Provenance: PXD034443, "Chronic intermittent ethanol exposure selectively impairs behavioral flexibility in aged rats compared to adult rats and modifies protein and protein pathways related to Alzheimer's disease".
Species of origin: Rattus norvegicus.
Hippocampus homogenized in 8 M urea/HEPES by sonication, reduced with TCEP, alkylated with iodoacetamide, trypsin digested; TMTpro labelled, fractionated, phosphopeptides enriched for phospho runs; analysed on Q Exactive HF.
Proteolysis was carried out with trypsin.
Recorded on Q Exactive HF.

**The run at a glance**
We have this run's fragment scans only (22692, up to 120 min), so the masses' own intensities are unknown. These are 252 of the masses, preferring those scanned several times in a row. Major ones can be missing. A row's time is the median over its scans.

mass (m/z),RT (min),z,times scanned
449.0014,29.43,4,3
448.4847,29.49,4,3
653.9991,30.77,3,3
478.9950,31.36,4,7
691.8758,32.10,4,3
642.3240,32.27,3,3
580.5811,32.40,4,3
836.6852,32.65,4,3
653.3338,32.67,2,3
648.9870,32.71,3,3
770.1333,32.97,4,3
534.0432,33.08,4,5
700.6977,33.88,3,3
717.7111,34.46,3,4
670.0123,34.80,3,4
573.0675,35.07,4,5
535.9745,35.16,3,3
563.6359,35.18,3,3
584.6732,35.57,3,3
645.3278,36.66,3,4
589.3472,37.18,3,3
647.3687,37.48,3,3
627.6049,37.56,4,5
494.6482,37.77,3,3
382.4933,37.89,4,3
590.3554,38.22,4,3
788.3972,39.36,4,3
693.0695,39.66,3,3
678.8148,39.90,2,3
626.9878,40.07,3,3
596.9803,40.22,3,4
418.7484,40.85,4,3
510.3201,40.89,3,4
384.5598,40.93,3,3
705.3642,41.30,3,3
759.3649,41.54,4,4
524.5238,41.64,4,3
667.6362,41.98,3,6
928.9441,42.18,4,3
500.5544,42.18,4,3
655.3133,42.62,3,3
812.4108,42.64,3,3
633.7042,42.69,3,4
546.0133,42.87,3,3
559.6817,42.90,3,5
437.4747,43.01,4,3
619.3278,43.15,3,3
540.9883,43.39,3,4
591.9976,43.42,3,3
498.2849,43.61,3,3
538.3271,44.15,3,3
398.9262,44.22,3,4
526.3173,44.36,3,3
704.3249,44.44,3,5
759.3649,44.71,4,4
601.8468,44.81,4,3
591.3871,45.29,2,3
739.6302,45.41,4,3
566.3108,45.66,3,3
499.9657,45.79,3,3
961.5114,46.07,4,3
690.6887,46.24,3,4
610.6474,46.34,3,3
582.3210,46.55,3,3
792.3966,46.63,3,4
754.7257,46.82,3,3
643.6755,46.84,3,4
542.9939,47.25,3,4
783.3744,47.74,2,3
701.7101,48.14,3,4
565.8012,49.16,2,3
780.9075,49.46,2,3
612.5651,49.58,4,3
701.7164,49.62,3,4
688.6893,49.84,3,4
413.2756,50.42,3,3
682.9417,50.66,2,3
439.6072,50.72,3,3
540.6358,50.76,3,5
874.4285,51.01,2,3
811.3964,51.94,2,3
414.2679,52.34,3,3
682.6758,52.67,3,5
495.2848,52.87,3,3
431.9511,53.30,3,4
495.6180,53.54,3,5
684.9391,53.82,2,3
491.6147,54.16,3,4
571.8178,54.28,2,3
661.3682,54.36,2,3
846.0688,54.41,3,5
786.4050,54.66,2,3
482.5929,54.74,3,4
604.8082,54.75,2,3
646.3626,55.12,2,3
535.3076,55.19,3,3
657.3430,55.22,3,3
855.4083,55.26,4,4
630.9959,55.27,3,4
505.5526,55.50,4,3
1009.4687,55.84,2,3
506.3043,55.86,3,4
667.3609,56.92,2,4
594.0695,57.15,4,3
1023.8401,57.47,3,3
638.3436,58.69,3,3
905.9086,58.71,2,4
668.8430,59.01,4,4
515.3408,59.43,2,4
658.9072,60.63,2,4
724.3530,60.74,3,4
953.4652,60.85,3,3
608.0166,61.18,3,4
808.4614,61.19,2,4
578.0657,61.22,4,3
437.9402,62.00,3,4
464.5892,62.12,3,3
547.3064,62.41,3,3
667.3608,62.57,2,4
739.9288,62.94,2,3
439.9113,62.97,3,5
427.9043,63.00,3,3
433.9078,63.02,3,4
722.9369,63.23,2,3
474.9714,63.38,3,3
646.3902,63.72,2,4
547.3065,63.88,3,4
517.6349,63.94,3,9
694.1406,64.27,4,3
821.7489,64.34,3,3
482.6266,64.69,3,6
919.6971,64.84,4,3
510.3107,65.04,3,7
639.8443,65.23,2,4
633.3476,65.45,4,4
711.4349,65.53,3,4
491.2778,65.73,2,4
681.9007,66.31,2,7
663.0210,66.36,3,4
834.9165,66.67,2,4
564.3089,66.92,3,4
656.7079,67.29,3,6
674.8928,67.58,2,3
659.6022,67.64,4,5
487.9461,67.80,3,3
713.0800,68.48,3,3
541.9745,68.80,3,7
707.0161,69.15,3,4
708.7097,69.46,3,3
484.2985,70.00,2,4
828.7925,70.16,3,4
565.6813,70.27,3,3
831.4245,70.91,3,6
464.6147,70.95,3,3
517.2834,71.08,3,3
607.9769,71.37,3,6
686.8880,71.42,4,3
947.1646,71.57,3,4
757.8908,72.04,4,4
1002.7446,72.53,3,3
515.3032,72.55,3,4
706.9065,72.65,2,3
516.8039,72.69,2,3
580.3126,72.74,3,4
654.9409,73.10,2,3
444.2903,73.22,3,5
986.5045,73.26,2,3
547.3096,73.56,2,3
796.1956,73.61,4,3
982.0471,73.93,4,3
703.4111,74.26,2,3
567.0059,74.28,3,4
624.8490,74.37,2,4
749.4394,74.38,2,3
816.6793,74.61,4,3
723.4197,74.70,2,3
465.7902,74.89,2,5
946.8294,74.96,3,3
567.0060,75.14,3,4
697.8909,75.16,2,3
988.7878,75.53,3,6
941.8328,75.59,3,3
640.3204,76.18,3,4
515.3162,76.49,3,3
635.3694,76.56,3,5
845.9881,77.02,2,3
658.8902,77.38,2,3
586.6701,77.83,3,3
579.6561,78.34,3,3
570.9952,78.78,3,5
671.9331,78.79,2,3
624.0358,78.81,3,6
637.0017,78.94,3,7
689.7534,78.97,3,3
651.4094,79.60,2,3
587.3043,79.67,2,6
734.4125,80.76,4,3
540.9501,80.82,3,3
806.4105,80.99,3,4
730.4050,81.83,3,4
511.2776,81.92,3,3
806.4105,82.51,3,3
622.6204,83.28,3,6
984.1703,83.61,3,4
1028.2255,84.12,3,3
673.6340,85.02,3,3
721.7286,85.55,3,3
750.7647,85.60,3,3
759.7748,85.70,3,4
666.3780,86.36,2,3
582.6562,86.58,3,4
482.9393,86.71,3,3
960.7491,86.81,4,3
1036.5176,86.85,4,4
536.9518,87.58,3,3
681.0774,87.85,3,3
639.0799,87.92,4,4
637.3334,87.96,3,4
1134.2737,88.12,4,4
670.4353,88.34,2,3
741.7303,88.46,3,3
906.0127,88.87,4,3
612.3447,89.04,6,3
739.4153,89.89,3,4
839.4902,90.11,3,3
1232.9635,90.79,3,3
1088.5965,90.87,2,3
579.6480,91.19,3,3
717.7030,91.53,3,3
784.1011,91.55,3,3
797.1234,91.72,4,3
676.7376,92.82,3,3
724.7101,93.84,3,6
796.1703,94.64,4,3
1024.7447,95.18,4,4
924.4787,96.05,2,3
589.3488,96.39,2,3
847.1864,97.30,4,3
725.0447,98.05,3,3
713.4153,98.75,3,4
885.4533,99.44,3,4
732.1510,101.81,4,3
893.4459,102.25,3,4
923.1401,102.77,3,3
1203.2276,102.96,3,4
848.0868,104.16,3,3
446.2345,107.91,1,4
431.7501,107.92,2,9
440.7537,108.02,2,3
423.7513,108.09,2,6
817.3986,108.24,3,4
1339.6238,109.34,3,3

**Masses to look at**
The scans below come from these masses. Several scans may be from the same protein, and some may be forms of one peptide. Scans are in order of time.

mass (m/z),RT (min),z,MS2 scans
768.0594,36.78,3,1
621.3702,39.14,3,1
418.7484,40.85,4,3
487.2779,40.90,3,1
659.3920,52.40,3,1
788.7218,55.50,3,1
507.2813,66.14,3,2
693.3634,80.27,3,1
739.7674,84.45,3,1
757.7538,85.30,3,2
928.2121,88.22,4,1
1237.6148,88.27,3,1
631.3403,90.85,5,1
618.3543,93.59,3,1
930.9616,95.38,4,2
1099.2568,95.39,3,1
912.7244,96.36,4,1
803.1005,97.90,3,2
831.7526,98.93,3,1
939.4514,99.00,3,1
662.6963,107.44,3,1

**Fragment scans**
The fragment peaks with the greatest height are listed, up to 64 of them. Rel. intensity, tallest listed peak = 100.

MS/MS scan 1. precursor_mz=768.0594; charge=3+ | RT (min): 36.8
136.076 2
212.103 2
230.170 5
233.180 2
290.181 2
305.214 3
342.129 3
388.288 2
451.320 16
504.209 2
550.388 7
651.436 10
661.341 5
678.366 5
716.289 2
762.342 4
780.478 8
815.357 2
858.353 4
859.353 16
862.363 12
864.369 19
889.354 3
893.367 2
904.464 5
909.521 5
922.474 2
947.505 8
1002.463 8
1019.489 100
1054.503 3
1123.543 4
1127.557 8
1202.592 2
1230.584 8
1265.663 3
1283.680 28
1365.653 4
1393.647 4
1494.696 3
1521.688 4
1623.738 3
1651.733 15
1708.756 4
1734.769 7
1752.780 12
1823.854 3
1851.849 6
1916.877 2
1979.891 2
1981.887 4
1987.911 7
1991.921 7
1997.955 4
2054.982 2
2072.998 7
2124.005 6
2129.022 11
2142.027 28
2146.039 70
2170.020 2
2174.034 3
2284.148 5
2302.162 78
Peptide call: (tmtpro)-GC(cam)RPEDPNYEETVK(tmtpro) [near certain]
Protein: TNF receptor-associated factor 6 (Traf6, B5DF45)
Fragment ions: 1019.489 [b6], 2302.162 [precursor], 1283.680 [y8], 451.320 [y1], 1651.733 [b11], 1752.780 [b12], 651.436 [y3], 780.478 [y4], 1002.463 [b6-NH3], 1230.584 [b8], 550.388 [y2], 1734.769 [b12-H2O], 1851.849 [b13], 904.464 [b5], 661.341 [b3-NH3], 678.366 [b3], 909.521 [y5], 1393.647 [b9], 1365.653 [a9], 1623.738 [a11], 342.129 [int. PED], 1823.854 [a13], 1265.663 [y8-H2O], 305.214 [cleaved tag], 136.076 [Y immonium], 716.289 [int. PEDPNY], 212.103 [int. PN], 1202.592 [a8], 504.209 [int. PNYE]

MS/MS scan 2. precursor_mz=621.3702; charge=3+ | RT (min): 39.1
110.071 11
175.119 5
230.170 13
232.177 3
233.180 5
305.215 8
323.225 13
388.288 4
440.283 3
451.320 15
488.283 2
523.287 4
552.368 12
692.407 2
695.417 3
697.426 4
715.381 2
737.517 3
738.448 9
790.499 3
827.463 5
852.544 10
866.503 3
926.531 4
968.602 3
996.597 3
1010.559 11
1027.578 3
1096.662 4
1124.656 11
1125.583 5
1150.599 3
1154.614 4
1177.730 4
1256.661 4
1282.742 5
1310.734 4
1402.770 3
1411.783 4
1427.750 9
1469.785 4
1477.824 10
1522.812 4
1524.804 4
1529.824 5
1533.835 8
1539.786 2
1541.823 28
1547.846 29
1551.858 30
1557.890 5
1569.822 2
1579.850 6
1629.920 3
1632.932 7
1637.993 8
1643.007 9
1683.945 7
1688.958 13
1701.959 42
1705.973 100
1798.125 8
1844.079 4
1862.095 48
Peptide call: (tmtpro)-K(tmtpro)N(deam)GSQWTK(tmtpro) [very likely]
Protein: Actin-related protein 2/3 complex subunit 1A (Arpc1a, Q99PD4)
Fragment ions: 1862.095 [precursor], 451.320 [y1], 552.368 [y2], 1010.559 [y6], 1124.656 [b5], 852.544 [b2], 738.448 [y3], 305.215 [cleaved tag], 1282.742 [a6], 1125.583 [y7], 1411.783 [b7], 1310.734 [b6], 1096.662 [a5], 737.517 [b1], 996.597 [b4], 968.602 [a4], 866.503 [y4]

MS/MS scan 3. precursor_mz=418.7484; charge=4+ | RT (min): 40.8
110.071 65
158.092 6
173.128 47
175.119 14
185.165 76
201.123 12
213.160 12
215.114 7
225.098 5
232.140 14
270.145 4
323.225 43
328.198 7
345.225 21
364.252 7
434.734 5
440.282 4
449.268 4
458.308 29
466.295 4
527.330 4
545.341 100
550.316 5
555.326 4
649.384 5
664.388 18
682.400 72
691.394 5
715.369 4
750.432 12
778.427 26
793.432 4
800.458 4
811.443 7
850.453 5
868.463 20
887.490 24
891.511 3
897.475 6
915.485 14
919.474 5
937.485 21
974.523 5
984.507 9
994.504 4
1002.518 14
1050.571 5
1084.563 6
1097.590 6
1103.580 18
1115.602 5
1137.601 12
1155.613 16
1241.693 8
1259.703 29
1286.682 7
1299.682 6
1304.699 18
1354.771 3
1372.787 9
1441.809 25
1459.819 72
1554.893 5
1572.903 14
Peptide call: (tmtpro)-VISLSGEHSIIGR [near certain]
Protein: Superoxide dismutase [Cu-Zn] (Sod1, P07632)
Fragment ions: 545.341 [y5], 682.400 [y6], 110.071 [H immonium], 173.128 [int. IS-CO], 458.308 [y4], 937.485 [y9-H2O], 345.225 [y3], 868.463 [y8], 1155.613 [y11], 175.119 [y1], 232.140 [y2], 1137.601 [y11-H2O], 201.123 [int. IS], 215.114 [y2-NH3], 811.443 [y7], 328.198 [y3-NH3], 158.092 [y1-NH3], 225.098 [int. HS], 1050.571 [y10-H2O], 434.734 [y8++], 850.453 [y8-H2O], 527.330 [y5-H2O], 793.432 [y7-H2O]

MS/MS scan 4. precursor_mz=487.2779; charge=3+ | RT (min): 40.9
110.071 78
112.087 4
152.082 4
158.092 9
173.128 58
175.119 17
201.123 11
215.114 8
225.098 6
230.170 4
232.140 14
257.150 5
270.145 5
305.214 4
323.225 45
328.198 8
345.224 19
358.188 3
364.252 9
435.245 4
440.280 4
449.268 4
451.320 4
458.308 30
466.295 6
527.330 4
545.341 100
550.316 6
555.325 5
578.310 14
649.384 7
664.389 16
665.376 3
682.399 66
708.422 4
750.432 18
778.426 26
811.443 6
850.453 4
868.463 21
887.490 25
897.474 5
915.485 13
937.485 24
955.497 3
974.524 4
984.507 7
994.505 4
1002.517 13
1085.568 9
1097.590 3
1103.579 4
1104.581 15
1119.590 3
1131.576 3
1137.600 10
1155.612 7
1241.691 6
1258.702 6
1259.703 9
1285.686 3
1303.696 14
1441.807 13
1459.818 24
Against scan 3, the neutral mass is about 212.15 Da lighter. Recurring here: scan 3's y1, y2, y3, y4, y5, y6, y7 and y8.
Peptide call: (tmtpro)-SLSGEHSIIGR [near certain]
Protein: Superoxide dismutase [Cu-Zn] (Sod1, P07632)
Fragment ions: 545.341 [y5], 110.071 [H immonium], 682.399 [y6], 173.128 [int. LS-CO], 458.308 [y4], 778.426 [b5], 887.490 [a6], 937.485 [y9-H2O], 1459.818 [precursor], 868.463 [y8], 345.224 [y3], 750.432 [a5], 175.119 [y1], 664.389 [y6-H2O], 232.140 [y2], 915.485 [b6], 1002.517 [b7], 201.123 [int. LS], 364.252 [a1], 158.092 [y1-NH3], 215.114 [y2-NH3], 328.198 [y3-NH3], 984.507 [b7-H2O], 649.384 [b4], 225.098 [int. HS], 811.443 [y7], 897.474 [b6-H2O], 850.453 [y8-H2O], 974.524 [a7], 112.087 [R-NH3 immonium], 305.214 [cleaved tag], 527.330 [y5-H2O], 665.376 [y6-NH3], 955.497 [y9], 1097.590 [b8-H2O]

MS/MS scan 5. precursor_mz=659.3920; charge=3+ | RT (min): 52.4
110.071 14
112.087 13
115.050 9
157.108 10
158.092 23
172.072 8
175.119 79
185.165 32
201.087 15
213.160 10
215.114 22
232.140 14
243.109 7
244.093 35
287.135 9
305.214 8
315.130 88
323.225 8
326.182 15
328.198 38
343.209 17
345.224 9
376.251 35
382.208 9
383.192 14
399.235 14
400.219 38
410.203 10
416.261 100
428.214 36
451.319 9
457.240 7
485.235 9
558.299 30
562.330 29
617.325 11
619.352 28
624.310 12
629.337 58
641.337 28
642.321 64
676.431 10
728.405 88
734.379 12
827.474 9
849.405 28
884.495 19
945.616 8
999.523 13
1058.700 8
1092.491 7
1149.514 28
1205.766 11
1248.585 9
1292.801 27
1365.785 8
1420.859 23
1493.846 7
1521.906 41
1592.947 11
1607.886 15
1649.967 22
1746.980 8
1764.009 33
Peptide call: no confident match

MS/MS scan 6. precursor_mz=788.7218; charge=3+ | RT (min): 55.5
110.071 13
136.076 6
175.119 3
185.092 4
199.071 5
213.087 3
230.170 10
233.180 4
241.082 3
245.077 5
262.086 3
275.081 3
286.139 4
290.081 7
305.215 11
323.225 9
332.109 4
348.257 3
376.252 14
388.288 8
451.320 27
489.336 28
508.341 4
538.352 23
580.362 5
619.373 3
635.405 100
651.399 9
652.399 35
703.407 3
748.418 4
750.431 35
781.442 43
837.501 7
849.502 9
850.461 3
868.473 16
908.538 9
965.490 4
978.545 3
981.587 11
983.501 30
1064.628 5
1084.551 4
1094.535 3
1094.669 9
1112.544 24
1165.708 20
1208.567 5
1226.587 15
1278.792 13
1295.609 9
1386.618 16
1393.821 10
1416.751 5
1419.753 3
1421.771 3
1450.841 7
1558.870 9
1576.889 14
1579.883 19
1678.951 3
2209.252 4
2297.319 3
Peptide call: (tmtpro)-ALYESDENC(cam)EVDPSK(tmtpro) [near certain]
Protein: Disabled homolog 2-interacting protein (Dab2ip, Q6P730)
Fragment ions: 635.405 [y3], 781.442 [b4], 652.399 [b3], 750.431 [y4], 983.501 [b6], 489.336 [b2], 451.320 [y1], 1112.544 [b7], 538.352 [y2], 868.473 [b5], 1386.618 [b9], 1226.587 [b8], 376.252 [b1], 305.215 [cleaved tag], 849.502 [y5], 290.081 [int. C(cam)E], 136.076 [Y immonium], 1208.567 [b8-H2O], 245.077 [int. DE], 185.092 [int. PS], 1084.551 [a7], 965.490 [b6-H2O], 332.109 [int. ESD], 275.081 [int. NC(cam)], 850.461 [b5-H2O], 1094.535 [b7-H2O], 262.086 [int. C(cam)E-CO], 978.545 [y6], 348.257 [a1], 213.087 [int. DP]

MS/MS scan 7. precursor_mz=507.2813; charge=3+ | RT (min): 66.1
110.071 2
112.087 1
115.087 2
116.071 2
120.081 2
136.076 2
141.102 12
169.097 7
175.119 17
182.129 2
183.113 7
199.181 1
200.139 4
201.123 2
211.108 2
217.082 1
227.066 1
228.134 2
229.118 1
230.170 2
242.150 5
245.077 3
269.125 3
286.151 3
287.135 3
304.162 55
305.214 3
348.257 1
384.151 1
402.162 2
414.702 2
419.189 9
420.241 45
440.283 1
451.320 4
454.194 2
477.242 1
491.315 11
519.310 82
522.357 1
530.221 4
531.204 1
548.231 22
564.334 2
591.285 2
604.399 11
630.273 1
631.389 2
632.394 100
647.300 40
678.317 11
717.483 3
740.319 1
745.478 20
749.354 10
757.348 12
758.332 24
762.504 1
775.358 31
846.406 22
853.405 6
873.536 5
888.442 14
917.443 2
Peptide call: (tmtpro)-DVLLQVEDER [near certain]
Protein: Myosin-9 (Myh9, Q62812)
Fragment ions: 632.394 [b3], 519.310 [b2], 304.162 [y2], 420.241 [b1], 647.300 [y5], 775.358 [y6], 758.332 [y6-NH3], 548.231 [y4], 745.478 [b4], 175.119 [y1], 888.442 [y7], 757.348 [y6-H2O], 604.399 [a3], 491.315 [a2], 419.189 [y3], 873.536 [b5], 242.150 [int. LQ], 530.221 [y4-H2O], 200.139 [int. QV-CO], 287.135 [y2-NH3], 717.483 [a4], 245.077 [int. ED], 286.151 [y2-H2O], 305.214 [cleaved tag], 402.162 [y3-NH3], 201.123 [int. VE-CO], 228.134 [int. QV], 211.108 [int. VE-H2O], 112.087 [R-NH3 immonium], 227.066 [int. ED-H2O], 630.273 [y5-NH3], 531.204 [y4-NH3], 217.082 [int. ED-CO], 229.118 [int. VE]

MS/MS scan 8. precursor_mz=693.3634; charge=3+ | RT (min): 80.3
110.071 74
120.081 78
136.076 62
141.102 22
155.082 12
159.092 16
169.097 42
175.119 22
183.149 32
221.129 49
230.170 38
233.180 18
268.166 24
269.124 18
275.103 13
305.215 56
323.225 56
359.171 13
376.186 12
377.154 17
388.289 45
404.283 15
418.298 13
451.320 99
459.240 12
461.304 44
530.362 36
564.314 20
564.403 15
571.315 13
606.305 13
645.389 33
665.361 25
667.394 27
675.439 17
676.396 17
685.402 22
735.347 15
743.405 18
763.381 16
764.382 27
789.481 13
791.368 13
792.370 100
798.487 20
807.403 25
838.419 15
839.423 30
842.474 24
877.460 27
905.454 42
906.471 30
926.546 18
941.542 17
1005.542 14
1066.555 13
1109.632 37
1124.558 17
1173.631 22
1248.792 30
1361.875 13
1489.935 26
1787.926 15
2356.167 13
Peptide call: (tmtpro)-GDEEGIPAVVIDM(ox)SGLR [near certain]
Protein: Lymphocyte cytosolic protein 1 (Lcp1, A0A8I6G984)
Fragment ions: 792.370 [b5], 305.215 [cleaved tag], 905.454 [b6], 1109.632 [y11-CH4SO], 906.471 [y8], 877.460 [a6], 807.403 [y7], 842.474 [y8-CH4SO], 175.119 [y1], 1173.631 [y11], 743.405 [y7-CH4SO], 941.542 [y9-CH4SO], 735.347 [b4], 1005.542 [y9], 606.305 [b3]

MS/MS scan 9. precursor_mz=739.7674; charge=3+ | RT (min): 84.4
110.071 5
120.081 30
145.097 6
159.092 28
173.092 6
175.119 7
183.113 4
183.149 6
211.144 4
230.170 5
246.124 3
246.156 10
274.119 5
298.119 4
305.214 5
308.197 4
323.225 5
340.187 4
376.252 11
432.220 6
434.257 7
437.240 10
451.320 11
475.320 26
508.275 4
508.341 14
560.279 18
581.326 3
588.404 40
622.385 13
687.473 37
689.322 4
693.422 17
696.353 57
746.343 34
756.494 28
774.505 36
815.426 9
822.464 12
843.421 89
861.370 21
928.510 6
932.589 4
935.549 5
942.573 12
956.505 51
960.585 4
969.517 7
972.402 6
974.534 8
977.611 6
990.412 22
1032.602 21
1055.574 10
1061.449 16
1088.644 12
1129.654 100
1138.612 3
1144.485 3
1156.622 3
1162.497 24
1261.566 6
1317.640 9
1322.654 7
Peptide call: (tmtpro)-AVIVSWQPPLEANGK(tmtpro) [near certain]
Protein: Netrin receptor DCC (Dcc, Q63155)
Fragment ions: 1129.654 [y8], 588.404 [b3], 687.473 [b4], 774.505 [b5], 159.092 [W immonium], 756.494 [b5-H2O], 475.320 [b2], 1032.602 [y7], 693.422 [y4], 508.341 [y2], 622.385 [y3], 1088.644 [b7], 942.573 [b6-H2O], 822.464 [y5], 451.320 [y1], 376.252 [b1], 437.240 [int. PPLE], 183.149 [int. PL-CO], 274.119 [int. SW], 935.549 [y6], 305.214 [cleaved tag], 340.187 [int. PLE], 960.585 [b6], 932.589 [a6], 308.197 [int. PPL], 211.144 [int. PL], 508.275 [int. PPLEA], 246.124 [int. SW-CO]

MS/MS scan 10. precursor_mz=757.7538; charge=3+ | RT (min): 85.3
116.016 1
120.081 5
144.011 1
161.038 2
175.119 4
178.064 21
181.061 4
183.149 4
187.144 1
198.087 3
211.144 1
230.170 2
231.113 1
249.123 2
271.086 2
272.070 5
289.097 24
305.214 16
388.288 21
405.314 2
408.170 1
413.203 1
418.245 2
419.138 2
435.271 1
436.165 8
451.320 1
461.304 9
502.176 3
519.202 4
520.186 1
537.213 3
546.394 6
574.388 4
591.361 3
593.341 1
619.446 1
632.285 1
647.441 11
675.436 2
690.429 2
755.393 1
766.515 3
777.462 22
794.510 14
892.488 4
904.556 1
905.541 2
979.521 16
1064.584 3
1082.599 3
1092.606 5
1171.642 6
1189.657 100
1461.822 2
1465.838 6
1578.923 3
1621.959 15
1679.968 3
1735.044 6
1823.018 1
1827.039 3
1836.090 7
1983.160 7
Peptide call: C(cam)QFTLK(tmtpro)PISDSVGVFLR [near certain]
Protein: Calcium uniporter protein (Mcu, A6K3V1)
Fragment ions: 1189.657 [y11], 289.097 [b2], 777.462 [y7], 979.521 [y9], 305.214 [cleaved tag], 1621.959 [y12], 794.510 [int. FTLK(tmtpro)], 647.441 [int. TLK(tmtpro)], 436.165 [b3], 1983.160 [y15], 1836.090 [y14], 546.394 [int. LK(tmtpro)], 1171.642 [y11-H2O], 1735.044 [y13], 272.070 [b2-NH3], 1092.606 [y10], 120.081 [F immonium], 175.119 [y1], 892.488 [y8], 519.202 [b4-H2O], 183.149 [int. PI-CO], 591.361 [y5], 537.213 [b4], 1064.584 [b6-H2O], 1082.599 [b6], 271.086 [b2-H2O], 419.138 [b3-NH3], 690.429 [y6], 249.123 [int. FT], 418.245 [y3-NH3], 231.113 [int. FT-H2O], 520.186 [b4-NH3], 413.203 [int. PISD], 408.170 [a3], 435.271 [y3], 211.144 [int. PI], 632.285 [b5-H2O]

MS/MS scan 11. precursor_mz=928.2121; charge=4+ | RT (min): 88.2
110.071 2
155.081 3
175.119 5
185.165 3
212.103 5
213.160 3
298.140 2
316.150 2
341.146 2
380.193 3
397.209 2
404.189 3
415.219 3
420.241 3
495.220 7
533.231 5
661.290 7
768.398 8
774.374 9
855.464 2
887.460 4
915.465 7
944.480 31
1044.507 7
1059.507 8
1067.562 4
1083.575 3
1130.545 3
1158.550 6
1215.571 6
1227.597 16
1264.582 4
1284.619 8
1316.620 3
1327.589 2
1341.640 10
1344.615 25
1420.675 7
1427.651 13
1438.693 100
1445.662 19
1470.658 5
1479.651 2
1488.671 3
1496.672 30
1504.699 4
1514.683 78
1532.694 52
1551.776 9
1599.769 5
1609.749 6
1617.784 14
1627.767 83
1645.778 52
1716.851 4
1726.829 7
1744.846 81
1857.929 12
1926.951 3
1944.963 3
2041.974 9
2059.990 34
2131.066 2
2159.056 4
Peptide call: (tmtpro)-DNPHFENGETSIVISDVLPGGPADGLLQENDR [near certain]
Protein: Tight junction protein 2 (Tjp2, A0ABK0LFN1)
Fragment ions: 1438.693 [y14], 1627.767 [b12-H2O], 1744.846 [b13], 1514.683 [b11-H2O], 1532.694 [b11], 1645.778 [b12], 2059.990 [b16], 944.480 [y8], 1344.615 [b9], 1445.662 [b10], 1227.597 [y11], 1617.784 [a12], 1427.651 [b10-H2O], 1857.929 [b14], 1341.640 [y13], 2041.974 [b16-H2O], 774.374 [y6], 1551.776 [y15], 768.398 [b4], 1059.507 [y9], 1284.619 [y12], 1420.675 [y14-H2O], 1726.829 [b13-H2O], 1044.507 [b6], 495.220 [int. PGGPAD], 661.290 [y5], 915.465 [b5], 1158.550 [b7], 1215.571 [b8], 175.119 [y1], 533.231 [y4], 212.103 [int. NP], 1504.699 [a11], 1716.851 [a13], 2159.056 [b17], 887.460 [y7], 1130.545 [y10], 155.081 [int. PG], 420.241 [b1], 185.165 [int. IV-CO], 1944.963 [b15], 404.189 [y3], 1316.620 [a9], 1926.951 [b15-H2O], 415.219 [int. VISD], 380.193 [int. PGGPA], 213.160 [int. IV], 1327.589 [b9-NH3], 316.150 [int. ISD], 298.140 [int. ISD-H2O], 110.071 [H immonium], 341.146 [int. GPAD], 2131.066 [a17]

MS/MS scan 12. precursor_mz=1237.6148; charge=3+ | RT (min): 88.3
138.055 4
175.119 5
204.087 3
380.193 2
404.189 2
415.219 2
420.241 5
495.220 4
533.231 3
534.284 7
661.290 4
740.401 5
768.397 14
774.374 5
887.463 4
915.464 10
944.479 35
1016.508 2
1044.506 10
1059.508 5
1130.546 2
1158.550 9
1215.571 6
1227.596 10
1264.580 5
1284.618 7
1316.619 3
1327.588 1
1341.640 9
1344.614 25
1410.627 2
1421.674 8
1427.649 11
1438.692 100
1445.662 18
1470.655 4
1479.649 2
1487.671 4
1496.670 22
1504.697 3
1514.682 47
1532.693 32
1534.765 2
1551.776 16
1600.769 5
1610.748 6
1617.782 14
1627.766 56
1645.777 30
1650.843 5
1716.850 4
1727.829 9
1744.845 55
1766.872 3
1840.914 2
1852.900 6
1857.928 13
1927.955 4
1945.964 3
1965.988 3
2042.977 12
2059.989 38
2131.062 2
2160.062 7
Peptide call: (tmtpro)-DNPHFENGETSIVISDVLPGGPADGLLQENDR via the M+1 peak [near certain]
Protein: Tight junction protein 2 (Tjp2, A0ABK0LFN1)
Fragment ions: 1438.692 [y14], 1627.766 [b12-H2O], 1744.845 [b13], 1514.682 [b11-H2O], 2059.989 [b16], 944.479 [y8], 1532.693 [b11], 1645.777 [b12], 1344.614 [b9], 1445.662 [b10], 1551.776 [y15], 768.397 [b4], 1617.782 [a12], 1857.928 [b14], 2042.977 [b16-NH3], 1427.649 [b10-H2O], 915.464 [b5], 1044.506 [b6], 1227.596 [y11], 1341.640 [y13], 1158.550 [b7], 1727.829 [b13-NH3], 1421.674 [y14-NH3], 534.284 [b2], 1284.618 [y12], 1852.900 [y18], 1215.571 [b8], 774.374 [y6], 1059.508 [y9], 1650.843 [y16], 740.401 [a4], 420.241 [b1], 175.119 [y1], 661.290 [y5], 887.463 [y7], 1716.850 [a13], 495.220 [int. PGGPAD], 1965.988 [y19], 533.231 [y4], 1504.697 [a11], 1316.619 [a9], 404.189 [y3], 1840.914 [b14-NH3], 1016.508 [a6], 1130.546 [y10], 415.219 [int. VISD], 380.193 [int. PGGPA], 1327.588 [b9-NH3]

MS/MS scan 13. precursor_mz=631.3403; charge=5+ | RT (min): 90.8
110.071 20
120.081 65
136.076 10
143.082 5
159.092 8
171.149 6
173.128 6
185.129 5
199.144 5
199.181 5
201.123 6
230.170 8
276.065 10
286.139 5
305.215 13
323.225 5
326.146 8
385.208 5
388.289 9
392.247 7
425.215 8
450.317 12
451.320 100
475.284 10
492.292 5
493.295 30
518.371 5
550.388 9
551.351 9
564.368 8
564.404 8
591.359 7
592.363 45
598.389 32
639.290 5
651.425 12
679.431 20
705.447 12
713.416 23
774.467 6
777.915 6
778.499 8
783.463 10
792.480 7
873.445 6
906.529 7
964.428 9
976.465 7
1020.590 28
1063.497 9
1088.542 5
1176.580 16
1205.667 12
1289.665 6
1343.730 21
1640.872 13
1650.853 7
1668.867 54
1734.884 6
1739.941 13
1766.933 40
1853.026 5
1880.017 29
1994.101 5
Peptide call: (tmtpro)-STVLSLDWHPNNVLLAAGSC(cam)DFK(tmtpro) [near certain]
Protein: Actin-related protein 2/3 complex subunit 1A (Arpc1a, Q99PD4) (or a close relative)
Fragment ions: 451.320 [y1], 120.081 [F immonium], 1668.867 [b12], 592.363 [b3], 598.389 [y2], 493.295 [b2], 1020.590 [b7], 713.416 [y3], 1343.730 [b9], 110.071 [H immonium], 1640.872 [a12], 305.215 [cleaved tag], 705.447 [b4], 276.065 [int. C(cam)D], 475.284 [b2-H2O], 564.368 [a3], 326.146 [int. PNN], 159.092 [W immonium], 425.215 [int. PNNV], 392.247 [b1], 792.480 [b5], 1650.853 [b12-H2O], 774.467 [b5-H2O], 173.128 [int. TV-CO], 873.445 [y4], 201.123 [int. TV], 777.915 [b11++], 1088.542 [y7], 185.129 [int. LA], 143.082 [int. AA], 1994.101 [b15]

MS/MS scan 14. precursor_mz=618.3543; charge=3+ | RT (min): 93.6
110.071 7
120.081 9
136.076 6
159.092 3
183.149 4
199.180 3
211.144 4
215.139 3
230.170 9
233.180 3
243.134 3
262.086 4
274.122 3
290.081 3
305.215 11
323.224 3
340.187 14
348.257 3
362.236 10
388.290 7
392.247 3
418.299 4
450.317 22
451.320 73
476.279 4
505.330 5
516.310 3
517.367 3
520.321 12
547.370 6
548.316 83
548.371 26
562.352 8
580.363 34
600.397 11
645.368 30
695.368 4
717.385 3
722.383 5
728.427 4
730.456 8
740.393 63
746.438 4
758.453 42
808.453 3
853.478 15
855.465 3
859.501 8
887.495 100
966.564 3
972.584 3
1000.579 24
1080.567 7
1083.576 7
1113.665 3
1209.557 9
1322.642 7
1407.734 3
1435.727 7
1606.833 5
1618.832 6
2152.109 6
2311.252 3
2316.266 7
Peptide call: (tmtpro)-GWPLELLC(cam)EK(tmtpro) [toss-up] / (tmtpro)-GWPLELIC(cam)EK(tmtpro) [toss-up]
These differ only by I and L, which have the same mass.
Protein: Interleukin enhancer-binding factor 3 (Ilf3, Q9JIL3) (or a close relative)
Fragment ions, taking the likeliest candidate: 887.495 [b5], 548.316 [b2], 451.320 [y1], 740.393 [y3], 758.453 [b4], 580.363 [y2], 645.368 [b3], 1000.579 [b6], 853.478 [y4], 340.187 [int. PLE], 520.321 [a2], 305.215 [cleaved tag], 362.236 [b1], 562.352 [y2-H2O], 859.501 [a5], 730.456 [a4], 722.383 [y3-H2O], 211.144 [int. PL], 183.149 [int. PL-CO], 262.086 [int. C(cam)E-CO], 966.564 [y5], 972.584 [a6], 243.134 [int. LE], 274.122 [int. LC(cam)], 215.139 [int. LE-CO], 290.081 [int. C(cam)E], 1113.665 [b7], 159.092 [W immonium]

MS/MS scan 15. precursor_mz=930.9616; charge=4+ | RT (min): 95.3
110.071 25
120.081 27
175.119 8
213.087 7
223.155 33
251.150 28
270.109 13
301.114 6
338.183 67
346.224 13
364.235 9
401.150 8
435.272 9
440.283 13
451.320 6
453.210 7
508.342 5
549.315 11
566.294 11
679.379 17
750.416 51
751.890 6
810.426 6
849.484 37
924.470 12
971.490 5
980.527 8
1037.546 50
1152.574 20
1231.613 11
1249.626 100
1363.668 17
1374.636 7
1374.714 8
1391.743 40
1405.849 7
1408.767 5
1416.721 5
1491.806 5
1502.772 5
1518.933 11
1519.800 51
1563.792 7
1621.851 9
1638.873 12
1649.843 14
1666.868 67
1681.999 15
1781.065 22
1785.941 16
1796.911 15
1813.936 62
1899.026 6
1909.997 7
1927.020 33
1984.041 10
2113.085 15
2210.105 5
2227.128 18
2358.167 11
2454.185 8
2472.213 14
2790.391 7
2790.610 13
Peptide call: (tmtpro)-HILANFNNYQFFIGENMNPDGMVALLDYR [near certain]
Protein: Translationally-controlled tumor protein (Tpt1, P63029)
Fragment ions: 1249.626 [y11], 1666.868 [b11], 338.183 [y2], 1813.936 [b12], 750.416 [y6], 1519.800 [b10], 1037.546 [y9], 1391.743 [b9], 849.484 [y7], 1927.020 [b13], 120.081 [F immonium], 110.071 [H immonium], 1152.574 [y10], 2227.128 [b16], 679.379 [y5], 1363.668 [y12], 1785.941 [a12], 1796.911 [b12-NH3], 2113.085 [b15], 2472.213 [b18], 1649.843 [b11-NH3], 270.109 [int. PDG], 1638.873 [a11], 566.294 [y4], 1231.613 [y11-H2O], 2358.167 [b17], 1984.041 [b14], 1374.714 [b9-NH3], 2454.185 [b18-H2O], 175.119 [y1], 980.527 [y8], 401.150 [int. PDGM], 1909.997 [b13-NH3], 453.210 [y3], 213.087 [int. PD], 1899.026 [a13], 301.114 [int. GEN], 751.890 [b10-NH3++], 1491.806 [a10], 1502.772 [b10-NH3], 2210.105 [b16-NH3]

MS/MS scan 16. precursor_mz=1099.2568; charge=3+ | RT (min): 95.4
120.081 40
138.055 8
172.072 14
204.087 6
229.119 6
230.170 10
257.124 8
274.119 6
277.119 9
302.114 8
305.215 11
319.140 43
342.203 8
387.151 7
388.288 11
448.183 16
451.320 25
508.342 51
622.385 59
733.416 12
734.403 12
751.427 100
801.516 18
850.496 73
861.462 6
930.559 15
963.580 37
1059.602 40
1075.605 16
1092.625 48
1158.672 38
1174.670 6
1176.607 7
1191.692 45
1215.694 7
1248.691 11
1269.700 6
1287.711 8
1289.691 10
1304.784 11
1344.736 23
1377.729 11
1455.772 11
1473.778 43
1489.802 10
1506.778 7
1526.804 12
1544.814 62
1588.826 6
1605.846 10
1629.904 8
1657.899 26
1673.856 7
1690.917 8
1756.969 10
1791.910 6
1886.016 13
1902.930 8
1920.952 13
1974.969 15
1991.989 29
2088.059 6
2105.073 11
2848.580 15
Peptide call: NGFEPASLK(tmtpro)EEVGEEAIVELVENGK(tmtpro) [near certain]
Protein: Myosin-9 (Myh9, Q62812)
Fragment ions: 751.427 [y4], 850.496 [y5], 622.385 [y3], 508.342 [y2], 1092.625 [y7], 1191.692 [y8], 319.140 [b3], 120.081 [F immonium], 963.580 [y6], 1991.989 [b16], 451.320 [y1], 801.516 [int. PASLK(tmtpro)], 448.183 [b4], 1075.605 [y7-NH3], 2848.580 [y21], 930.559 [int. PASLK(tmtpro)E], 1974.969 [b16-NH3], 172.072 [b2], 1920.952 [b15], 734.403 [y4-NH3], 733.416 [y4-H2O], 1304.784 [y9], 1248.691 [b9], 1377.729 [b10], 2105.073 [b17], 305.215 [cleaved tag], 1605.846 [b12], 277.119 [int. FE], 302.114 [b3-NH3], 342.203 [int. IVE], 1902.930 [b15-H2O], 1690.917 [y13], 1506.778 [b11], 387.151 [int. GEEA], 1791.910 [b14], 2088.059 [b17-NH3], 1174.670 [y8-NH3], 229.119 [int. EV], 1588.826 [b12-NH3]

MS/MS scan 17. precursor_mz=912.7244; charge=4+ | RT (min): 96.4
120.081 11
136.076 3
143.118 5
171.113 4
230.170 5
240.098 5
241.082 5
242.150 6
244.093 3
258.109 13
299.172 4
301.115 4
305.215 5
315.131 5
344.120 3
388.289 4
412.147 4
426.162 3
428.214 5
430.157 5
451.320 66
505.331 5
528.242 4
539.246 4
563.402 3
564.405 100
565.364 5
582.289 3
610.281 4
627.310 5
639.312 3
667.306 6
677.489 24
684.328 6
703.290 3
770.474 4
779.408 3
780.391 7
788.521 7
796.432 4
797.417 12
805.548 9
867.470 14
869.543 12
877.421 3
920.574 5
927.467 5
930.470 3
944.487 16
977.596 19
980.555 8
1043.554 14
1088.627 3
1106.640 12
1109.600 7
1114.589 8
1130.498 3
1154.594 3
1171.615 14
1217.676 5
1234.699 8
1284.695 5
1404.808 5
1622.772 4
Peptide call: LAGGNDVGIFVAGIQEGTSAEQEGLQEGDQILK(tmtpro) [near certain]
Protein: Tight junction protein 2 (Tjp2, A0ABK0LFN1)
Fragment ions: 564.405 [y2], 451.320 [y1], 677.489 [y3], 977.596 [y6], 944.487 [b10], 1043.554 [b11], 1171.615 [b13], 258.109 [int. QE], 1106.640 [y7], 797.417 [b9], 120.081 [F immonium], 805.548 [y4], 1114.589 [b12], 1234.699 [y8], 788.521 [y4-NH3], 780.391 [b9-NH3], 667.306 [b8-NH3], 242.150 [b3], 684.328 [b8], 315.131 [int. QEG], 143.118 [int. GI-CO], 430.157 [int. QEGD], 1217.676 [y8-NH3], 305.215 [cleaved tag], 428.214 [int. GIQE], 920.574 [y5], 240.098 [int. QE-H2O], 1404.808 [y10], 627.310 [b7], 1284.695 [b14], 927.467 [b10-NH3], 301.115 [int. GDQ], 299.172 [b4], 528.242 [b6], 610.281 [b7-NH3], 171.113 [int. GI], 344.120 [int. GGND], 1088.627 [y7-H2O], 779.408 [b9-H2O], 244.093 [int. DQ], 1154.594 [b13-NH3]

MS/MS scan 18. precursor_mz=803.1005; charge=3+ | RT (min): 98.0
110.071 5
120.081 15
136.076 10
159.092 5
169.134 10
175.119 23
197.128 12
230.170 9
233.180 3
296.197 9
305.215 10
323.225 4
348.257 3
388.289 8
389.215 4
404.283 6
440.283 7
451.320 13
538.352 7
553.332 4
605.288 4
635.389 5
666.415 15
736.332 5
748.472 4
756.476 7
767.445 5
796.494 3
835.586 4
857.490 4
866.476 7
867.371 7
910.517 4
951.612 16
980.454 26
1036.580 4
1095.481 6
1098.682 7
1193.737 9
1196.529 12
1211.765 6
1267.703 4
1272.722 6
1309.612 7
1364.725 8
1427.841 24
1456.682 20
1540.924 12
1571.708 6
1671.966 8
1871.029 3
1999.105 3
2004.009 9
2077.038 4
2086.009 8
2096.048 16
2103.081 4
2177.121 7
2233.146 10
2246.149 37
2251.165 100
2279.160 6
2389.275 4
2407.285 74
Peptide call: (tmtpro)-VK(tmtpro)DFLTDLMMSEVDR [near certain]
Protein: Disabled homolog 2-interacting protein (Dab2ip, Q6P730)
Fragment ions: 2407.285 [precursor], 980.454 [y8], 1427.841 [b7], 175.119 [y1], 1456.682 [y12], 951.612 [b3], 120.081 [F immonium], 1540.924 [b8], 1196.529 [y10], 305.215 [cleaved tag], 2004.009 [y14], 1671.966 [b9], 1098.682 [b4], 867.371 [y7], 1309.612 [y11], 1095.481 [y9], 1571.708 [y13], 404.283 [b1], 1211.765 [b5], 736.332 [y6], 389.215 [y3], 605.288 [y5]

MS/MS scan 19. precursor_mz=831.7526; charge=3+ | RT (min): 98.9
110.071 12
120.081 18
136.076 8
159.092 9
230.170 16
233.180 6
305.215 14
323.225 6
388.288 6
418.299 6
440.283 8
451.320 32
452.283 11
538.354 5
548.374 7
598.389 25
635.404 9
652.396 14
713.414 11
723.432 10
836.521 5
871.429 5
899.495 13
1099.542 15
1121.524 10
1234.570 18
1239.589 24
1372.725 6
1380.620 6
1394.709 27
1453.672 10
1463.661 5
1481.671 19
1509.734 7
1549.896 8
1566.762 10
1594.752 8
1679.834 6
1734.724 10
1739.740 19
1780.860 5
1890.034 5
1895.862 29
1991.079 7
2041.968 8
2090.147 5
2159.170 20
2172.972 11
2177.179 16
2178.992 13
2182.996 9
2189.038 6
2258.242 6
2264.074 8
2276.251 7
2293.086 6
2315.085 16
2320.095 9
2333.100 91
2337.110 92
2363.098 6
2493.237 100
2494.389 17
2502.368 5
Peptide call: (tmtpro)-FC(cam)TTGIDGAMTIWDFK(tmtpro), carrying a sodium ion in place of a proton (+21.982 Da) at an undetermined site [very likely]
Protein: Actin-related protein 2/3 complex subunit 1A (Arpc1a, Q99PD4)
Fragment ions: 2493.237 [precursor], 451.320 [y1], 1895.862 [b14], 598.389 [y2], 1481.671 [b11], 120.081 [F immonium], 305.215 [cleaved tag], 899.495 [y4], 713.414 [y3], 452.283 [b1], 1453.672 [a11], 1121.524 [b7], 1566.762 [a12], 159.092 [W immonium], 2041.968 [y15], 1594.752 [b12], 1509.734 [y10], 1380.620 [b10], 1679.834 [y12], 1372.725 [y9], 871.429 [b5], 1463.661 [b11-H2O]

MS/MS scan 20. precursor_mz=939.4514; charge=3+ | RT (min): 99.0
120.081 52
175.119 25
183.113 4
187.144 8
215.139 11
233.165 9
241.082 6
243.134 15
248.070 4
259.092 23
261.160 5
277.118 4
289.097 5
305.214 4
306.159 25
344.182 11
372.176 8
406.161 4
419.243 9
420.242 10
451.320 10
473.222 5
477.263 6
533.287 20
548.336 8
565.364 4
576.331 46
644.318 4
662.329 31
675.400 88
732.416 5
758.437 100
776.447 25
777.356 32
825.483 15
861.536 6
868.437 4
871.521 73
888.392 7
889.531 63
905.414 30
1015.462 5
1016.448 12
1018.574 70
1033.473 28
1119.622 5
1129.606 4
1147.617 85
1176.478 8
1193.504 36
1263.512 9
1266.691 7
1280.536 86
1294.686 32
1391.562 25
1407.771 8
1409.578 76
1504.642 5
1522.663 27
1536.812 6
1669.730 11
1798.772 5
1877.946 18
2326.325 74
Peptide call: (tmtpro)-DGVVTIEEFIESC(cam)QQDENIMR [near certain]
Protein: A-type potassium channel modulatory protein KCNIP2 (Kcnip2, Q9JM59)
Fragment ions: 758.437 [b5-H2O], 675.400 [b4], 1280.536 [y10], 1147.617 [b8], 1409.578 [y11], 871.521 [b6-H2O], 1018.574 [b7], 889.531 [b6], 120.081 [F immonium], 576.331 [b3], 1193.504 [y9], 777.356 [y6], 1294.686 [b9], 662.329 [y5], 905.414 [y7], 1033.473 [y8], 1522.663 [y12], 776.447 [b5], 306.159 [y2], 1391.562 [y11-H2O], 175.119 [y1], 259.092 [int. EE], 533.287 [y4], 243.134 [int. IE], 1016.448 [y8-NH3], 215.139 [int. TI], 344.182 [int. TIE], 1669.730 [y13], 420.242 [b1], 419.243 [y3], 233.165 [int. FI-CO], 1263.512 [y10-NH3], 1407.771 [b10], 548.336 [a3], 372.176 [int. IEE], 1176.478 [y9-NH3], 187.144 [int. TI-CO], 888.392 [y7-NH3], 1266.691 [a9], 477.263 [b2], 1536.812 [b11], 861.536 [a6], 241.082 [int. EE-H2O], 1015.462 [y8-H2O], 289.097 [int. C(cam)Q], 1798.772 [y14], 261.160 [int. FI], 473.222 [int. TIEE], 1119.622 [a8], 1504.642 [y12-H2O], 644.318 [y5-H2O], 1129.606 [b8-H2O], 248.070 [int. SC(cam)], 406.161 [int. EEF], 277.118 [int. EF], 305.214 [cleaved tag]

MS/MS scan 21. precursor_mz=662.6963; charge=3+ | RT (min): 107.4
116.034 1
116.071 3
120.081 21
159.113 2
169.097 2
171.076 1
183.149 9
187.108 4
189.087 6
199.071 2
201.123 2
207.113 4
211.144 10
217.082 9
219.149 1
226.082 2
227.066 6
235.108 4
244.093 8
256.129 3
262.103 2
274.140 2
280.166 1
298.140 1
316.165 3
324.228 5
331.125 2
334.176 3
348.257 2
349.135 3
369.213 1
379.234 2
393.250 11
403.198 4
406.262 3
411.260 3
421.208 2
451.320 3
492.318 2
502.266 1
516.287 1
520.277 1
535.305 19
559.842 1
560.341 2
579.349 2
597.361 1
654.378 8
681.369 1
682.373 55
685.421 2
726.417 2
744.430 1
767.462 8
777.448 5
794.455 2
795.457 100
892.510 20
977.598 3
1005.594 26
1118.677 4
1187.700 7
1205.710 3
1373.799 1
Peptide call: (tmtpro)-TEFLPLLSVSFVSEN [near certain]
Protein: Actin-related protein 2/3 complex subunit 1A (Arpc1a, Q99PD4)
Fragment ions: 795.457 [b4], 682.373 [b3], 1005.594 [b6], 120.081 [F immonium], 892.510 [b5], 535.305 [b2], 211.144 [int. LP], 183.149 [int. LP-CO], 217.082 [int. SE], 244.093 [y2-H2O], 654.378 [a3], 767.462 [a4], 1187.700 [b8-H2O], 189.087 [int. SE-CO], 324.228 [int. LPL], 777.448 [b4-H2O], 1118.677 [b7], 235.108 [int. SF], 187.108 [int. SV], 207.113 [int. SF-CO], 256.129 [int. SVS-H2O], 316.165 [int. VSF-H2O], 411.260 [int. PLLS], 349.135 [y3], 334.176 [int. VSF], 977.598 [a6], 406.262 [b1], 1205.710 [b8], 274.140 [int. SVS], 262.103 [y2], 199.071 [int. SE-H2O], 331.125 [y3-H2O], 421.208 [int. SVSF], 159.113 [int. SV-CO], 201.123 [int. LS], 169.097 [int. SV-H2O], 1373.799 [b10-H2O], 597.361 [int. PLLSVS], 116.034 [y1-NH3]

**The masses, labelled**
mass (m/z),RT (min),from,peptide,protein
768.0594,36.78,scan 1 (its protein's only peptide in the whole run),(tmtpro)-GC(cam)RPEDPNYEETVK(tmtpro),Traf6 (rests on one peptide)
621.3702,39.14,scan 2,(tmtpro)-K(tmtpro)N(deam)GSQWTK(tmtpro),Arpc1a
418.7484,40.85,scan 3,(tmtpro)-VISLSGEHSIIGR,Sod1
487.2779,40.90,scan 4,(tmtpro)-SLSGEHSIIGR,Sod1
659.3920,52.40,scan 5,unknown,-
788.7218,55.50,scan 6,(tmtpro)-ALYESDENC(cam)EVDPSK(tmtpro),Dab2ip
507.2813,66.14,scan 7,(tmtpro)-DVLLQVEDER,Myh9
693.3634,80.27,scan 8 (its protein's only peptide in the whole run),(tmtpro)-GDEEGIPAVVIDM(ox)SGLR,Lcp1 (rests on one peptide)
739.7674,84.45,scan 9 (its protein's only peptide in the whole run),(tmtpro)-AVIVSWQPPLEANGK(tmtpro),Dcc (rests on one peptide)
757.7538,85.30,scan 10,C(cam)QFTLK(tmtpro)PISDSVGVFLR,Mcu
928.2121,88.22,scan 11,(tmtpro)-DNPHFENGETSIVISDVLPGGPADGLLQENDR,Tjp2
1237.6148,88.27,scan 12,(tmtpro)-DNPHFENGETSIVISDVLPGGPADGLLQENDR via the M+1 peak,Tjp2
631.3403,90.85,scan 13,(tmtpro)-STVLSLDWHPNNVLLAAGSC(cam)DFK(tmtpro),Arpc1a (or a close relative)
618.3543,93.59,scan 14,(tmtpro)-GWPLELLC(cam)EK(tmtpro) (I or L uncertain),Ilf3 (or a close relative)
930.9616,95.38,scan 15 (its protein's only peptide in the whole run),(tmtpro)-HILANFNNYQFFIGENMNPDGMVALLDYR,Tpt1 (rests on one peptide)
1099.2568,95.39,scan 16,NGFEPASLK(tmtpro)EEVGEEAIVELVENGK(tmtpro),Myh9
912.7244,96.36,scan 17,LAGGNDVGIFVAGIQEGTSAEQEGLQEGDQILK(tmtpro),Tjp2
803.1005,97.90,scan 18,(tmtpro)-VK(tmtpro)DFLTDLMMSEVDR,Dab2ip
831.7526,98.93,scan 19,"(tmtpro)-FC(cam)TTGIDGAMTIWDFK(tmtpro) plus a sodium ion in place of a proton (+21.982 Da), site not determined",Arpc1a
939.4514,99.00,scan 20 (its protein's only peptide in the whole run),(tmtpro)-DGVVTIEEFIESC(cam)QQDENIMR,Kcnip2 (rests on one peptide)
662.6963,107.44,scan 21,(tmtpro)-TEFLPLLSVSFVSEN,Arpc1a

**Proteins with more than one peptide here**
- Scans 2, 13, 19 and 21: 4 peptides of Actin-related protein 2/3 complex subunit 1A (Arpc1a, Q99PD4). These scans cover residues 37-44, 143-165, 244-258 and 343-358 of its 370 residues. 1 of the peptides could also come from a close relative.
- Scans 3 and 4: 2 peptides of Superoxide dismutase [Cu-Zn] (Sod1, P07632). These scans cover residues 104-116 of its 154 residues.
- Scans 6 and 18: 2 peptides of Disabled homolog 2-interacting protein (Dab2ip, Q6P730). These scans cover residues 196-210 and 251-265 of its 996 residues.
- Scans 7 and 16: 2 peptides of Myosin-9 (Myh9, Q62812). These scans cover residues 39-63 and 1847-1856 of its 1961 residues.
- Scans 11, 12 and 17: 2 peptides of Tight junction protein 2 (Tjp2, A0ABK0LFN1). These scans cover residues 98-129 and 573-605 of its 1234 residues.